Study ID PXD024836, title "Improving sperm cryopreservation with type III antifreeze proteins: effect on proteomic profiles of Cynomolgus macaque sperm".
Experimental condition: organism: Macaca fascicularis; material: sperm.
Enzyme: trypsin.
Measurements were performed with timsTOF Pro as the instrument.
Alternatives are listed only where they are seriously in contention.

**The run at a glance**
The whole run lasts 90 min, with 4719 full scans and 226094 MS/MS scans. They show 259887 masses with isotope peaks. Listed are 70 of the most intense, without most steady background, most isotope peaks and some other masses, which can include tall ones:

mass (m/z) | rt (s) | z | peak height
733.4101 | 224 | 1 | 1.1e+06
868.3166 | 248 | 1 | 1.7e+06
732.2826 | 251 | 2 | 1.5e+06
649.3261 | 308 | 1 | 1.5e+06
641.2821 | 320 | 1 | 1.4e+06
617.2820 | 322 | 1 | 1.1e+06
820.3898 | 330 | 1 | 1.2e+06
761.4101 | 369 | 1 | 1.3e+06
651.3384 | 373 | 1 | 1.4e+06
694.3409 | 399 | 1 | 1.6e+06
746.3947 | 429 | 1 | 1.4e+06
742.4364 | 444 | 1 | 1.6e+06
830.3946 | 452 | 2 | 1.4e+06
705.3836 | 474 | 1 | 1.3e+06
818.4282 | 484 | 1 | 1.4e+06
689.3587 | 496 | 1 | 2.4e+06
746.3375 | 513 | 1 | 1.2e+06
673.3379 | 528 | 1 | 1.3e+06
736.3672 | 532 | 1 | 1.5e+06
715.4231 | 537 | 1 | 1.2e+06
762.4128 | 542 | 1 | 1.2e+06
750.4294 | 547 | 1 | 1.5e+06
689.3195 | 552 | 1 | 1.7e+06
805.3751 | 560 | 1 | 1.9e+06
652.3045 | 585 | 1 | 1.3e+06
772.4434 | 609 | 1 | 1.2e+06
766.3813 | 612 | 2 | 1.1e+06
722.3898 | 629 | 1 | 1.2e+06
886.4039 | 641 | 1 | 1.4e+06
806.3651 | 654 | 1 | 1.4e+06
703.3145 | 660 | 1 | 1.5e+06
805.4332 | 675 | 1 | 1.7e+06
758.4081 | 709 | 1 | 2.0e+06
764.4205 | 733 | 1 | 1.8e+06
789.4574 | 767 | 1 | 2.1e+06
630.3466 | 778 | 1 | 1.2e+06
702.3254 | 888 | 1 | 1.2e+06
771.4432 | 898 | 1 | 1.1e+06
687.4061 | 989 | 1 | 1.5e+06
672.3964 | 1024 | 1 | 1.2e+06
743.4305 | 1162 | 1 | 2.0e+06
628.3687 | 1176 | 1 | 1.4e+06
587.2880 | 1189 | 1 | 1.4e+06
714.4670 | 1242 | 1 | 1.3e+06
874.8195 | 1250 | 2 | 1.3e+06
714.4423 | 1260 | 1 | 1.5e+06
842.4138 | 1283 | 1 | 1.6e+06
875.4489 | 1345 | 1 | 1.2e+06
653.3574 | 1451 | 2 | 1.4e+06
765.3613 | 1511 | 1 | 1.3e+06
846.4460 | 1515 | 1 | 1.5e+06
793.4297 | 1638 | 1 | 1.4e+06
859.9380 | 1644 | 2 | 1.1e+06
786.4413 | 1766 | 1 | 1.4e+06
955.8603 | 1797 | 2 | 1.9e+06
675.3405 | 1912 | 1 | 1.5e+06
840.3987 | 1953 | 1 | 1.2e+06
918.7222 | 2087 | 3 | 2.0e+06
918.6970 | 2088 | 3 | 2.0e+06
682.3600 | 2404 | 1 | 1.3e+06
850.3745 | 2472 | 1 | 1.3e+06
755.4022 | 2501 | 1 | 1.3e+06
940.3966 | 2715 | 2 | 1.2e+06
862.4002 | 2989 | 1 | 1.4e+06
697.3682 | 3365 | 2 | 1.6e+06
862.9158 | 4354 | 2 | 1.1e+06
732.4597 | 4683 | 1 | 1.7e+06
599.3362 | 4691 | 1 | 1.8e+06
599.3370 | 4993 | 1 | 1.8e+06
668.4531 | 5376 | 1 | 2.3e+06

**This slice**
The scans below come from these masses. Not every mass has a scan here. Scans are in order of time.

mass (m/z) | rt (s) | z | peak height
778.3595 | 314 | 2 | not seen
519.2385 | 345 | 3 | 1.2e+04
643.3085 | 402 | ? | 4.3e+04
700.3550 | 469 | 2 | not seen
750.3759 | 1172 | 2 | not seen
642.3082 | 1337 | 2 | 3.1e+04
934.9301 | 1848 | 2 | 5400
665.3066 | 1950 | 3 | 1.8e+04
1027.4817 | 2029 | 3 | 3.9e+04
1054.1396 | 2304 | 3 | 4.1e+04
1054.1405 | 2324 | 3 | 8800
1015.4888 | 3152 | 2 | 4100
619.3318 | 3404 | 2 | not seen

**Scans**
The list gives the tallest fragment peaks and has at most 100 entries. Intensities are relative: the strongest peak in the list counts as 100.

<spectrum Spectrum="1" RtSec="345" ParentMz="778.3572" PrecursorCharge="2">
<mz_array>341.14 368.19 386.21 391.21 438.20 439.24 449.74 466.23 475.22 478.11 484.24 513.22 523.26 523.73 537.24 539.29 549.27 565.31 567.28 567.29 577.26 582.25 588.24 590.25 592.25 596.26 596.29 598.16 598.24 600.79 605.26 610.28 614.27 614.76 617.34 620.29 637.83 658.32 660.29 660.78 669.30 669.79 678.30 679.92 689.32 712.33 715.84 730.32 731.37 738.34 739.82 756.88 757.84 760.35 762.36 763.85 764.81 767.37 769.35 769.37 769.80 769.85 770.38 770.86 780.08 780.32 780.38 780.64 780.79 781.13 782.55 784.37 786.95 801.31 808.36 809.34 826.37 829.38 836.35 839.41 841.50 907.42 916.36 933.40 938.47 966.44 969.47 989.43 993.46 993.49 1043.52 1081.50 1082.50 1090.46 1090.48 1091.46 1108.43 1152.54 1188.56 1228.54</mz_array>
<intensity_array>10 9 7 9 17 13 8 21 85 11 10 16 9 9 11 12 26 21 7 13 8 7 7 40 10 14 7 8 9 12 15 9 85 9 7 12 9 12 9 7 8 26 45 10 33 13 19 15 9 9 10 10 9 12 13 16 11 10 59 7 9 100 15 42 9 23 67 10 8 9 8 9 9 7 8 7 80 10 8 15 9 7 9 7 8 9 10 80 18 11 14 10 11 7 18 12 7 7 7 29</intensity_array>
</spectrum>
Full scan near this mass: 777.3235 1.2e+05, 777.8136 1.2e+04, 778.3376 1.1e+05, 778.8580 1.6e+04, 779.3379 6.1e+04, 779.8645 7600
Suggested sequence: SIQHTYHVDANDR [firm]
Explained peaks: p-NH3++ 769.85, y4 475.22, y10++ 614.27, y8 989.43, y7 826.37, p-H2O++ 769.35, y11++ 678.30, y5 590.25, y6 689.32, y11-NH3++ 669.79, b5-H2O 549.27, b4 466.23, y9 1090.48, y10-H2O++ 605.26, b6-H2O 712.33, b5 567.29, a5 539.29, b9 M+1 1082.50, y9-NH3++ 537.24, b9 1081.50, y11-H2O++ 669.30, y7-H2O 808.36, b10 1152.54, y7-NH3 809.34

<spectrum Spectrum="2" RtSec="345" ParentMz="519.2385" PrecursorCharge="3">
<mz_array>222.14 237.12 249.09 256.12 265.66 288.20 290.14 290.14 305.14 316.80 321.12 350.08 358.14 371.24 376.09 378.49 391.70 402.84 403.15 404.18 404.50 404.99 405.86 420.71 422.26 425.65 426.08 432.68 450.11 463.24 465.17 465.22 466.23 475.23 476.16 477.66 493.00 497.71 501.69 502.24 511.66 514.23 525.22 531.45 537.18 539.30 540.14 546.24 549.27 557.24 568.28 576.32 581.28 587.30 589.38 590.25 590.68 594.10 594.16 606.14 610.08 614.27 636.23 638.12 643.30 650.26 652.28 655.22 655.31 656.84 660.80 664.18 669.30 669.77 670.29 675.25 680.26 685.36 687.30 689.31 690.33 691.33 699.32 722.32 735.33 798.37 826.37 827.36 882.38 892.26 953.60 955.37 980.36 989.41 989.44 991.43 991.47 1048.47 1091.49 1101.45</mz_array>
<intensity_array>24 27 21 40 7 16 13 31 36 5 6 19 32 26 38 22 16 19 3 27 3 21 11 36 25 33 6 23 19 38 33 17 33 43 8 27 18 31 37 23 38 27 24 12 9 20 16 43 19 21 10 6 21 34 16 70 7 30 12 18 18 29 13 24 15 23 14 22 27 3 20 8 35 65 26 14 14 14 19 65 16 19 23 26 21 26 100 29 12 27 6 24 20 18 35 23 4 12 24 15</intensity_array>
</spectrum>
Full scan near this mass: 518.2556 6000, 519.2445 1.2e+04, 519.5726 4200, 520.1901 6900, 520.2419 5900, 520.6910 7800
The same neutral mass as scan 1, at another charge and at about the same time. Recurring here: scan 1's b4, y4, y5, y6, y7, y8 and y10++.
Suggested sequence: SIQHTYHVDANDR [firm]
Explained peaks: y7 826.37, y5 590.25, y6 689.31, y4 475.23, y11-H2O++ 669.30, y8 989.44, b4 466.23, y2 290.14, y10++ 614.27, y3 404.18, b5-H2O 549.27

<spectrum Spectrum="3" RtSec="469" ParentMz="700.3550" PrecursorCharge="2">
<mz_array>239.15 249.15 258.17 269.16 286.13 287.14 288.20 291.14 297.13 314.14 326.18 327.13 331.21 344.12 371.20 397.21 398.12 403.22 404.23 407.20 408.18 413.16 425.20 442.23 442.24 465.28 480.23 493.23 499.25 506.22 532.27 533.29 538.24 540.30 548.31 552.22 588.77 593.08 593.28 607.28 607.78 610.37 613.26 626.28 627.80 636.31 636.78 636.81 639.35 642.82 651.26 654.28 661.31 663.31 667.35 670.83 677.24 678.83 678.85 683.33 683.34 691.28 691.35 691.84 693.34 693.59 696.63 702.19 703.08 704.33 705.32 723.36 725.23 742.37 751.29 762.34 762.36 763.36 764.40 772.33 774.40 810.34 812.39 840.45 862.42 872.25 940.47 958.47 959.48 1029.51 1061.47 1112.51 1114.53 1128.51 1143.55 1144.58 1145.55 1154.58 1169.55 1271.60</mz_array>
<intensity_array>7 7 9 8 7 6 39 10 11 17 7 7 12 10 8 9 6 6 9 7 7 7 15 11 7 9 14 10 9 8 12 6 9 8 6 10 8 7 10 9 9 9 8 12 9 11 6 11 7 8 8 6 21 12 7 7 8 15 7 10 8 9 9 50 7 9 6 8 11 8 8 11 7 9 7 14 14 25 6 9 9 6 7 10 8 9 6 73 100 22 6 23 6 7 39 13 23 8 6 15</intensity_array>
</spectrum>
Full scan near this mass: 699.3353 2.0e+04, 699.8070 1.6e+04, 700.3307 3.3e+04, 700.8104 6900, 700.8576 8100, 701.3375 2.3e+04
Suggested sequence: KQNAPVTEEDLR [firm]
Explained peaks: y8 958.47, p-NH3++ 691.84, y2 288.20, y10 1143.55, b10 1112.51, y9 1029.51, y5 661.31, internal QNA 314.14, b4-NH3 425.20, y11 1271.60, y6 762.36, y4 532.27, y11++ 636.31, p-H2O++ 691.35, y11-NH3++ 627.80, b9++ 499.25, b3 371.20, b4 442.24, b2-H2O 239.15, y8-H2O 940.47, y3 403.22

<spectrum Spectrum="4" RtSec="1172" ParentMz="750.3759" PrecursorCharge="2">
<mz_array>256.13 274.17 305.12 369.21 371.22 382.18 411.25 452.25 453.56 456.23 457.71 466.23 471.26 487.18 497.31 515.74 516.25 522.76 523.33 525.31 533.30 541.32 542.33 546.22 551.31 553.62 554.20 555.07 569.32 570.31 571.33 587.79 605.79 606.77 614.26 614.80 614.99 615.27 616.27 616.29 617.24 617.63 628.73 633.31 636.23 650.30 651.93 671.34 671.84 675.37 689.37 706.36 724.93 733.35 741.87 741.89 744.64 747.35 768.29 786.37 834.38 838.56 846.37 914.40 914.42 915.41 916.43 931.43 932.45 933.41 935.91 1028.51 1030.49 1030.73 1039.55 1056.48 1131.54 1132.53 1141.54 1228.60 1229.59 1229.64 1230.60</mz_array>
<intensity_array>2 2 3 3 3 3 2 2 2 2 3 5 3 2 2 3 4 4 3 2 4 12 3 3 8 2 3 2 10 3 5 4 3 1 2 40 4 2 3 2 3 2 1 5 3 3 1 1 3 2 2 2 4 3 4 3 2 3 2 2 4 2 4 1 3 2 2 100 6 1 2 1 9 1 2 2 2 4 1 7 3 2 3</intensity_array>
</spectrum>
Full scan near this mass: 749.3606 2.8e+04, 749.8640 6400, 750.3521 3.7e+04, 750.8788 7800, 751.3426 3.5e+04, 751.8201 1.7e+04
Suggested sequence: TGLPTVPSNAYSHR [firm]
Explained peaks: y8 931.43, y11++ 614.80, b6 569.32, y9 1030.49, b6-H2O 551.31, y11 1228.60, y8++ 466.23, y5 633.31, y7 834.38, y9++ M+1 516.25, p-NH3++ 741.87, y3-NH3 382.18, y11-H2O++ 605.79, y8-NH3++ 457.71, y6 747.35, y8-NH3 914.42, y9++ 515.74, b4 369.21, b5-H2O 452.25, y10 1131.54, y5-NH3 616.29, y12++ 671.34

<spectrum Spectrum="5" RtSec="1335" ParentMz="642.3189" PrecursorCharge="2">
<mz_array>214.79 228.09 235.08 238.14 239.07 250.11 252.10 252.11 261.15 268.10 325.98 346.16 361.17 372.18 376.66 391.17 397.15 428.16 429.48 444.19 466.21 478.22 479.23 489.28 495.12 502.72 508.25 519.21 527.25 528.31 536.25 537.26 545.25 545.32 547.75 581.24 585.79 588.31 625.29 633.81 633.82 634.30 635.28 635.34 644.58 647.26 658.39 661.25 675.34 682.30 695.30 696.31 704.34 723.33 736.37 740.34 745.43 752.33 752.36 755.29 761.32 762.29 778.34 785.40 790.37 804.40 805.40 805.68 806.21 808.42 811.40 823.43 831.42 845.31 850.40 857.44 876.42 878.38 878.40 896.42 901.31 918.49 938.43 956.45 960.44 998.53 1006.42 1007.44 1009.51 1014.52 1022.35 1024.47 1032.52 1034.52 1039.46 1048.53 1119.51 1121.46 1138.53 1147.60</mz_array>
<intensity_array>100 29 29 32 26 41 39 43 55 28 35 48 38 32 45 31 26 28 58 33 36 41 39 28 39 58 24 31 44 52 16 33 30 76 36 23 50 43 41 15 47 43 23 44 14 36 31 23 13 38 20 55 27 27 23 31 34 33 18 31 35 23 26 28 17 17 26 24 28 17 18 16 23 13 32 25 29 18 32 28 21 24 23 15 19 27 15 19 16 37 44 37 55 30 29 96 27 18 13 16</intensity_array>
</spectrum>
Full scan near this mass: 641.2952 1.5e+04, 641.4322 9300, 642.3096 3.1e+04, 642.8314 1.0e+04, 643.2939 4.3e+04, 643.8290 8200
Suggested sequence: NHNLTDTVQNK [tentative]
Explained peaks: y2 261.15, y9 1032.52, b2 252.11, b4 479.23, y9-H2O 1014.52, b8-NH3 878.40, y3-NH3 372.18, b2-NH3 235.08, y6 704.34, b10-H2O 1119.51, b7-H2O 778.34, y7 805.40, y9-NH3++ 508.25, y8 918.49, b6 695.30, p-NH3++ 633.81

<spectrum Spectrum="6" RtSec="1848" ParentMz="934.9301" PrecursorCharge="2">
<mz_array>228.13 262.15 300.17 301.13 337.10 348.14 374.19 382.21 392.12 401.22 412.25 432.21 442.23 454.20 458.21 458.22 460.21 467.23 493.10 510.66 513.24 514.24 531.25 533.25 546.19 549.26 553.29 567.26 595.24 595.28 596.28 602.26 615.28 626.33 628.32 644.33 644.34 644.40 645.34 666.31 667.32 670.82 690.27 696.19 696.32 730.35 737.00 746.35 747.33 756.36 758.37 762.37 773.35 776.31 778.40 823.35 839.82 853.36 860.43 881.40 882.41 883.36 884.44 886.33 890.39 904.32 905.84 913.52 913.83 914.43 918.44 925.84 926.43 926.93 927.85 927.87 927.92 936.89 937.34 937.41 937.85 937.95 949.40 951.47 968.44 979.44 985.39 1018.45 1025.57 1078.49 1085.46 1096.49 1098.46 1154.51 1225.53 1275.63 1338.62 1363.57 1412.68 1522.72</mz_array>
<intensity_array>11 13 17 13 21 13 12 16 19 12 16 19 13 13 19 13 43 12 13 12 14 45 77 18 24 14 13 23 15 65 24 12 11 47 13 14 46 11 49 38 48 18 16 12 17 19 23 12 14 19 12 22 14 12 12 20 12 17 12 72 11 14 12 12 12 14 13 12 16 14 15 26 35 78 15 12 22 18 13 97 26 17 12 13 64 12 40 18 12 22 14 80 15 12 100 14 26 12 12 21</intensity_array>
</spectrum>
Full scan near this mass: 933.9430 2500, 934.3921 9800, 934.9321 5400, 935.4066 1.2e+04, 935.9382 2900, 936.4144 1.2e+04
Suggested sequence: TMNLAIEQSSQAYEQR [firm]
Explained peaks: y10 1225.53, y9 1096.49, b5 531.25, y7 881.40, y4 595.28, y8 968.44, b6-H2O 626.33, b6 644.34, b4 460.21, y5 666.31, p-NH3++ 926.43, y11 1338.62, y9-H2O 1078.49, y13 1522.72, y3 432.21, b7-NH3 756.36, y12-H2O++ 696.32, internal NLAI 412.25, b5-H2O 513.24, internal IEQS 458.22, internal AIEQ 442.23

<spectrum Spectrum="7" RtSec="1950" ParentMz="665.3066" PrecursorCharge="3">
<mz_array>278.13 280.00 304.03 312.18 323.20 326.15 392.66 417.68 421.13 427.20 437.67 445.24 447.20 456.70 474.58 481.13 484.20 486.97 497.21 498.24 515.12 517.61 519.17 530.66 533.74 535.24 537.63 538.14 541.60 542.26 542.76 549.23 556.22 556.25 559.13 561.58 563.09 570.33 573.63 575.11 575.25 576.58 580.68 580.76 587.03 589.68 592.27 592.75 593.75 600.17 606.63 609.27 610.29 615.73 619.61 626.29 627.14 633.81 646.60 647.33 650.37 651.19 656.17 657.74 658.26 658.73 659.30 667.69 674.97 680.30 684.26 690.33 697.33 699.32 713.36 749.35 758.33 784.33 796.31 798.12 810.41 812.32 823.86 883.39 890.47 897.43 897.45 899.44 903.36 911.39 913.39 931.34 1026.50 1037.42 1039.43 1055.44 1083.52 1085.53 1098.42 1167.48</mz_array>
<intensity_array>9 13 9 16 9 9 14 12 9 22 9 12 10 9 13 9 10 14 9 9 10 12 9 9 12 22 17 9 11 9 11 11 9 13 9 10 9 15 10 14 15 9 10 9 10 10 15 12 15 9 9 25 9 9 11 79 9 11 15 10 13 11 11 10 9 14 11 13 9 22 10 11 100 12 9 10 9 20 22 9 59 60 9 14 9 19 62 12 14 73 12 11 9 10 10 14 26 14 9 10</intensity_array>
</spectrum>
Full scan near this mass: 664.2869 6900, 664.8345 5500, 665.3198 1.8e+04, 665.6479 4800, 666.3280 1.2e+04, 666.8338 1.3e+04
Suggested sequence: NSTHEGWVWSLAAQDHR [firm]
Explained peaks: y6 697.33, y5 626.29, b8 911.39, y8 897.45, b7 812.32, y7 810.41, y9 1083.52, y5-NH3 609.27, y3 427.20, y6-NH3 680.30, a7 784.33, y2 312.18, a8 883.39, b10++ 592.75, y9-NH3++ 533.74, b9++ 549.23, p-H2O+++ 659.30, y9++ M+1 542.76, b8-H2O++ 447.20, b10-NH3 1167.48, y4++ 278.13, y9++ 542.26, y12++ 713.36

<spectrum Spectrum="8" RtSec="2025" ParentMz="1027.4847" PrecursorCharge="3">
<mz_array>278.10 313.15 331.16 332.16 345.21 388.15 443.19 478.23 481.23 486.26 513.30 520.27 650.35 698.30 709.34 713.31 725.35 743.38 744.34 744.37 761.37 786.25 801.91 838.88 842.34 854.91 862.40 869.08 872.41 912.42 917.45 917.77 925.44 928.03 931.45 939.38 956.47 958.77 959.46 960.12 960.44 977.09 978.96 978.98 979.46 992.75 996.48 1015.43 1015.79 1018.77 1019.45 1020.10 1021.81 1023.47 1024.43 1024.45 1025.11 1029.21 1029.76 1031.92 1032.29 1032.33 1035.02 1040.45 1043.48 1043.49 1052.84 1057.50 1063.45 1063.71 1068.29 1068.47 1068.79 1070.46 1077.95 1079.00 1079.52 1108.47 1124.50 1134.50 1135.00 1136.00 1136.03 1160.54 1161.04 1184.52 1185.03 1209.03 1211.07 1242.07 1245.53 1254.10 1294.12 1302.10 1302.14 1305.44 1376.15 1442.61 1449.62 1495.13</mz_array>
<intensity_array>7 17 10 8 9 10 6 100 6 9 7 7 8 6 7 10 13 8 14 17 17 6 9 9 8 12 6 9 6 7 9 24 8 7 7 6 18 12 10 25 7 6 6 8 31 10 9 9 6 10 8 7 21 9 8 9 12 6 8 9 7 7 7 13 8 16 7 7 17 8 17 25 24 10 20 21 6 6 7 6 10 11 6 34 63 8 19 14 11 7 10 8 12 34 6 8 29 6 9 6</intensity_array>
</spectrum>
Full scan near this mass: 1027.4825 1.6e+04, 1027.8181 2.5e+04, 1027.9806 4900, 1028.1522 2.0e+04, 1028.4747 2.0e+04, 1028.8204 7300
Suggested sequence: TTQFPSVYAEPGAEQTEAVGDSSSKPATPK [good]
Explained peaks: b4 478.23, y23++ M+1 1161.04, y23++ 1160.54, y28+++ 960.12, y22++ 1079.00, p-NH3+++ 1021.81, b7-NH3 744.37, b7 761.37, b3-H2O 313.15, y21++ 1043.49, b3 331.16, y3 345.21, y16++ 801.91, b7-H2O 743.38, y20++ 978.98, internal FPS 332.16, b10 1124.50, y11-NH3 1057.50, y5 513.30, y26++ 1302.14

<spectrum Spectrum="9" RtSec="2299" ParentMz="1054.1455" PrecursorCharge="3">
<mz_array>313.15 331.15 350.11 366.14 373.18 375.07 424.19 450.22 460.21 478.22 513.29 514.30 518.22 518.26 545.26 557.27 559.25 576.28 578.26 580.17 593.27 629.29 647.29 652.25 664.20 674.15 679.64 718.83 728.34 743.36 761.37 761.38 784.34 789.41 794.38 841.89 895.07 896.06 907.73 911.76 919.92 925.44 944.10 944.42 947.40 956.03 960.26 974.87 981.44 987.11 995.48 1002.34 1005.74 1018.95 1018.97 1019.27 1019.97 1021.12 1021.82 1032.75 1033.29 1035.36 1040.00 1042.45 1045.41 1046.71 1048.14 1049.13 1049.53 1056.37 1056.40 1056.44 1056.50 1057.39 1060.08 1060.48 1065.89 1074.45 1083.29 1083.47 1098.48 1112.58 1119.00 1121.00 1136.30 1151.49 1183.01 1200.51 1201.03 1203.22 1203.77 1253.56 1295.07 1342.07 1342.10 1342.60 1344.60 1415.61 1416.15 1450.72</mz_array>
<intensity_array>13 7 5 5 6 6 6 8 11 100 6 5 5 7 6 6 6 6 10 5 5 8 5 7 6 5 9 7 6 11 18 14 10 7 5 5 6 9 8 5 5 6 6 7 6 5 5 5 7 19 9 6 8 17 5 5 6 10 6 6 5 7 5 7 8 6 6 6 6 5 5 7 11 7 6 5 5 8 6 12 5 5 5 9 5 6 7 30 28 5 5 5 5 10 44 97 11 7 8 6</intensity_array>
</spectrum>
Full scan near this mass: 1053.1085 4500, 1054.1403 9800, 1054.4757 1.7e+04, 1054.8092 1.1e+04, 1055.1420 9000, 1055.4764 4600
Suggested sequence: TTQFPSVYAEPGAEQTEAVGDSSSKPAT[Phospho]PK [speculative]; or TTQFPSVYAEPGAEQTEAVGDSSS[Phospho]KPATPK [speculative]; or TTQFPSVYAEPGAEQTEAVGDSS[Phospho]SKPATPK [speculative]; or TTQFPSVYAEPGAEQTEAVGDS[Phospho]SSKPATPK [speculative]
Explained peaks for the first candidate: b4 478.22, y26++ M+1 1342.60, y26++ 1342.10, y23++ 1200.51, b7 761.38, b3-H2O 313.15, y21++ 1083.47, b7-H2O 743.36, b4-H2O 460.21, b9 995.48, y21-H2O++ 1074.45, y27++ 1415.61, internal PSVYA 518.26, y14-NH3++ 718.83, internal QFP 373.18, b5-H2O 557.27, p-H2O+++ 1048.14, y20++ 1018.97, y22++ 1119.00, y16++ 841.89, y12 1253.56, y5 593.27, internal PSVYAE 647.29, internal PAT[Phospho] 350.11

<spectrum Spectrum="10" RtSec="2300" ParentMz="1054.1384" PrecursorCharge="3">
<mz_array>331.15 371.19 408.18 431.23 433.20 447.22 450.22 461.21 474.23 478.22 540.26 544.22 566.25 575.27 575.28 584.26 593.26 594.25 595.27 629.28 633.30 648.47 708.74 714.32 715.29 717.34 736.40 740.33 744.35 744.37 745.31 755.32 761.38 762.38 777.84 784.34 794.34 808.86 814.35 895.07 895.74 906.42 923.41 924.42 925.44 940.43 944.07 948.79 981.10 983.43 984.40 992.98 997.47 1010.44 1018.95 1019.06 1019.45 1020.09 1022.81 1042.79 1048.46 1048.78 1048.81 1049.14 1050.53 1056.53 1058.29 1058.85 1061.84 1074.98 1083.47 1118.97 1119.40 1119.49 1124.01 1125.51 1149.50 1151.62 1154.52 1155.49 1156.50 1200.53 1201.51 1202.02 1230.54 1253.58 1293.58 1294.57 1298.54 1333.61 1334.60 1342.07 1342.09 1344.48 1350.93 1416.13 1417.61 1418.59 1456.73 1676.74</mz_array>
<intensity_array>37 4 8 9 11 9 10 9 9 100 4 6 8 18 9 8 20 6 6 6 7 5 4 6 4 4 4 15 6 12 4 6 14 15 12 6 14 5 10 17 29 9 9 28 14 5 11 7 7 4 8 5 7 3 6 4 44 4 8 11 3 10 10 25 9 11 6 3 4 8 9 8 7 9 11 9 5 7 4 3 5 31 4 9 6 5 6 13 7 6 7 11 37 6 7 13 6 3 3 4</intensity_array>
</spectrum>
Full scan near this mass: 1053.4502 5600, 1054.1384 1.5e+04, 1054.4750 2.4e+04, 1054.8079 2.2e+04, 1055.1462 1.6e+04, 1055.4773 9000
Compared with scan 8, the neutral mass is about 79.96 Da heavier. Shared peaks include scan 8's b3, b4 and b7. Shifted by that mass, divided by the ion's charge: that scan's y5 to 593.26, y20++ to 1018.95, y21++ to 1083.47, y22++ to 1118.97, y23++ to 1200.53.
Suggested sequence: TTQFPSVYAEPGAEQTEAVGDSSSKPAT[Phospho]PK [tentative]; or TTQFPSVYAEPGAEQTEAVGDSSS[Phospho]KPATPK [speculative]; or TTQFPSVYAEPGAEQTEAVGDSS[Phospho]SKPATPK [speculative]; or TTQFPSVYAEPGAEQTEAVGDS[Phospho]SSKPATPK [speculative]
Explained peaks for the first candidate: b4 478.22, b3 331.15, y26++ 1342.09, y23++ 1200.53, b8 924.42, y5 593.26, y5-H2O 575.27, b7 761.38, y15++ 777.84, y11-H3PO4 1056.53, b5 575.28, internal TQFP 474.23, y17++ 906.42, y21++ 1083.47, b4-NH3 461.21, y22++ 1118.97, y21-NH3++ 1074.98, y20++ 1018.95, y25++ 1293.58, b7-NH3 744.35, y26-NH3++ 1333.61, y12 1253.58, y11 1154.52, p-NH3+++ 1048.46, y15-H3PO4 1456.73, y20-NH3++ 1010.44

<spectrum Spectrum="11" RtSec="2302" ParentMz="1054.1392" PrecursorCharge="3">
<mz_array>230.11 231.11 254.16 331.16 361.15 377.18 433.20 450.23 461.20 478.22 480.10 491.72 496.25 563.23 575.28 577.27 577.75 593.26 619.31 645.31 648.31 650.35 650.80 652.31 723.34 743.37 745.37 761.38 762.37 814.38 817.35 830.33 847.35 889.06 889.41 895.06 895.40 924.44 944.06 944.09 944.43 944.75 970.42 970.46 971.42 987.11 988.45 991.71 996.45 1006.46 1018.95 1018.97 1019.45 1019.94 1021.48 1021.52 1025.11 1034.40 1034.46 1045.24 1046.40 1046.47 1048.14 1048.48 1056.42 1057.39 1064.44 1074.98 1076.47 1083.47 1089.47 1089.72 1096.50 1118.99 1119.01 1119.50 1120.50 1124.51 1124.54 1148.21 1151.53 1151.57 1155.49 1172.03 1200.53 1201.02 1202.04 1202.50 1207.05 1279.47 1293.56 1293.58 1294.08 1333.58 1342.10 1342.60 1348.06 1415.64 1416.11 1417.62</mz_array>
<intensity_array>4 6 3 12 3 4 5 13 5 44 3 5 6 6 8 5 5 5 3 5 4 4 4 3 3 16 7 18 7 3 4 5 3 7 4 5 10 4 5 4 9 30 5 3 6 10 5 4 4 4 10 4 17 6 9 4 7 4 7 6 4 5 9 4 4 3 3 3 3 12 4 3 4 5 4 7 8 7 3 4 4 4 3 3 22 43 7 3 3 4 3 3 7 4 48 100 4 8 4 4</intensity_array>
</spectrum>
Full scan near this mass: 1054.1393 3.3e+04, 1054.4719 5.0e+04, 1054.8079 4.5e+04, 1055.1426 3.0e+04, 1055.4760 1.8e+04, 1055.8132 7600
Relative to scan 8, the neutral mass is about 79.96 Da heavier. The peaks in common include that scan's b3, b4 and b7. Shifted by that mass, divided by the ion's charge: scan 8's y5 to 593.26, y20++ to 1018.97, y21++ to 1083.47, y23++ to 1200.53, y26++ to 1342.10.
Suggested sequence: TTQFPSVYAEPGAEQTEAVGDSSSKPAT[Phospho]PK [fair]; or TTQFPSVYAEPGAEQTEAVGDSSS[Phospho]KPATPK [speculative]
Explained peaks for the first candidate: y26++ M+1 1342.60, y26++ 1342.10, b4 478.22, y23++ M+1 1201.02, y23++ 1200.53, b7 761.38, b7-H2O 743.37, a4 450.23, y21++ 1083.47, b3 331.16, p-H3PO4+++ 1021.48, p-H2O+++ 1048.14, y27+++ M+1 944.43, y27++ 1415.64, b5 575.28, y25++ M+1 1294.08, y5 593.26, y9++ 491.72, b4-NH3 461.20, y11++ 577.75, y19++ 970.42, p-NH3+++ 1048.48, y22++ 1119.01, y26-NH3++ 1333.58, b8 924.44, y23-H3PO4++ 1151.53, y27+++ 944.09, internal TQF 377.18, y20++ 1018.97, y25++ 1293.58, b10 1124.54, y21-NH3++ 1074.98

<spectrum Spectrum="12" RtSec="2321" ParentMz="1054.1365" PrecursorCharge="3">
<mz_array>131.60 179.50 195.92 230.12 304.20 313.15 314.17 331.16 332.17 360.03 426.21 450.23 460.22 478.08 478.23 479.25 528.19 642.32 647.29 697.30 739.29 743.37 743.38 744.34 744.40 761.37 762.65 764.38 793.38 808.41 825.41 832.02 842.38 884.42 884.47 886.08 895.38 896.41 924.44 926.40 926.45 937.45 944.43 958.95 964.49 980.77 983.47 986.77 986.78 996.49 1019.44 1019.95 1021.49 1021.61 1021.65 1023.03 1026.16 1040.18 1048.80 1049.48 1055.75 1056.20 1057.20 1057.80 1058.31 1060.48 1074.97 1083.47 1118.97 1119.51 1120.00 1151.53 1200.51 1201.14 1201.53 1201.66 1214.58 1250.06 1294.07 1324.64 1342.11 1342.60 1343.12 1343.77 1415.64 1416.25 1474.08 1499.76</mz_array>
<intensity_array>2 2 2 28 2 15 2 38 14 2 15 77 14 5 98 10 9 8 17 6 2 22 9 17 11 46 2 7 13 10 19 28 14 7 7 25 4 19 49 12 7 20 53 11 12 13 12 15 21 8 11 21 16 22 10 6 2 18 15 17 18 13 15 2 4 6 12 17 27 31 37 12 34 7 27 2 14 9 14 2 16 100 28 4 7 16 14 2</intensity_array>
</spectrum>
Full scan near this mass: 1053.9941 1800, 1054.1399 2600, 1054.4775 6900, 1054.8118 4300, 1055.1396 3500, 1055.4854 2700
Suggested sequence: none found

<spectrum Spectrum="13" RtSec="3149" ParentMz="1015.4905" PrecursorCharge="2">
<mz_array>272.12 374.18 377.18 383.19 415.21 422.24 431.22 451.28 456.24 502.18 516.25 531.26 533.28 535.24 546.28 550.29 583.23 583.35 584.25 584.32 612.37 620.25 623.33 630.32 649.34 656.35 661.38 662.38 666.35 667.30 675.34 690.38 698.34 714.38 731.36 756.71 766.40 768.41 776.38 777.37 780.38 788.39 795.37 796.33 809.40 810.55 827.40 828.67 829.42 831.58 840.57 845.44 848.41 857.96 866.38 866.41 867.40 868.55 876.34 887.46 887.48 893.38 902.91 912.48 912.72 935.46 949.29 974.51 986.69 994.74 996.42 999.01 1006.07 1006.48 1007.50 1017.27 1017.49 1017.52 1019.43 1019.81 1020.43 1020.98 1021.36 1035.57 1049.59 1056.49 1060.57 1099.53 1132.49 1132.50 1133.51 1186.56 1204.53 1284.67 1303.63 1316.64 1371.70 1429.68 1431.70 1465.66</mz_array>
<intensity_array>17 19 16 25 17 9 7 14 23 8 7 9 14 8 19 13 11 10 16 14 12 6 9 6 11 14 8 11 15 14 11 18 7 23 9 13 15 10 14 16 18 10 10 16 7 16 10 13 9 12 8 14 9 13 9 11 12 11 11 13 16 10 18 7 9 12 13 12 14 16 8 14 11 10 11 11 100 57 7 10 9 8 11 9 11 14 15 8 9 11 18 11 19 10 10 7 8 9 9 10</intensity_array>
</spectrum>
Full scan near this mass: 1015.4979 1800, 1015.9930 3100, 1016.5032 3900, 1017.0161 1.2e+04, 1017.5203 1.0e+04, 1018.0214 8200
Suggested sequence: LLMDQLIAHEAQEEAYR [good]
Explained peaks: b6 714.38, y5 667.30, y7 866.41, y9 1132.50, y6 795.37, b9 1035.57, y12 1429.68, y11 1316.64

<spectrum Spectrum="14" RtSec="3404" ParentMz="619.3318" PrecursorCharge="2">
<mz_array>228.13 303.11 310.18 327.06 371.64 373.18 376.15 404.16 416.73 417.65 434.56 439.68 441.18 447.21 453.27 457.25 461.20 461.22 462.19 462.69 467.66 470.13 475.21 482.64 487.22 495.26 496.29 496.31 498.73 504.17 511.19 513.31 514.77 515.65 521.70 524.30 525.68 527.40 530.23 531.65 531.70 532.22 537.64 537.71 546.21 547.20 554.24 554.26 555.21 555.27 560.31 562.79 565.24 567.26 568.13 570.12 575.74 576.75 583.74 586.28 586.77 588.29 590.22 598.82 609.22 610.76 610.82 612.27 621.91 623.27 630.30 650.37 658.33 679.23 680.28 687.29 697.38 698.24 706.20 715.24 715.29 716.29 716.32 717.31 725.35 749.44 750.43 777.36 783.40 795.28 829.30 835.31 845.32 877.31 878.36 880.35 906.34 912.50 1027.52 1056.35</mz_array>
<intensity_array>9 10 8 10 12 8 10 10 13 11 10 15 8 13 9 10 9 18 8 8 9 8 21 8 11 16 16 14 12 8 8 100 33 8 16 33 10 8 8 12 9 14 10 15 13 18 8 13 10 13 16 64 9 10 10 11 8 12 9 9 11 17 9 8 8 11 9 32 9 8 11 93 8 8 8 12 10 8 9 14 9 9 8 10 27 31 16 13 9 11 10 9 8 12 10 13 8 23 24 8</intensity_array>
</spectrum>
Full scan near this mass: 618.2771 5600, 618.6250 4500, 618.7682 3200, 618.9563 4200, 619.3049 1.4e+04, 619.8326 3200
Suggested sequence: LPDYVHPQLR [firm]
Explained peaks: y4 513.31, y5 650.37, y9++ 562.79, y6 749.44, b6 725.35, y8 1027.52, y7 912.50, internal PDYV 475.21, b5 588.29, y4-NH3 496.29, internal PDY 376.15, p-NH3++ 610.82

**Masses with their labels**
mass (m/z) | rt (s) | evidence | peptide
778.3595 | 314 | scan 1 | SIQHTYHVDANDR
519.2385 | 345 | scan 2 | SIQHTYHVDANDR
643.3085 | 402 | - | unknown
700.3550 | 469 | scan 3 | KQNAPVTEEDLR
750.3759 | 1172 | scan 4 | TGLPTVPSNAYSHR
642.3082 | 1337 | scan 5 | NHNLTDTVQNK (uncertain)
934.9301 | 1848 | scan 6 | TMNLAIEQSSQAYEQR
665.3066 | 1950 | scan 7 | NSTHEGWVWSLAAQDHR
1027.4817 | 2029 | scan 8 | TTQFPSVYAEPGAEQTEAVGDSSSKPATPK
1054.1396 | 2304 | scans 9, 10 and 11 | TTQFPSVYAEPGAEQTEAVGDSSSKPAT[Phospho]PK (uncertain)
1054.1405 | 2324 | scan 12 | unknown
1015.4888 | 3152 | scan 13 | LLMDQLIAHEAQEEAYR
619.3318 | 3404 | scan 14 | LPDYVHPQLR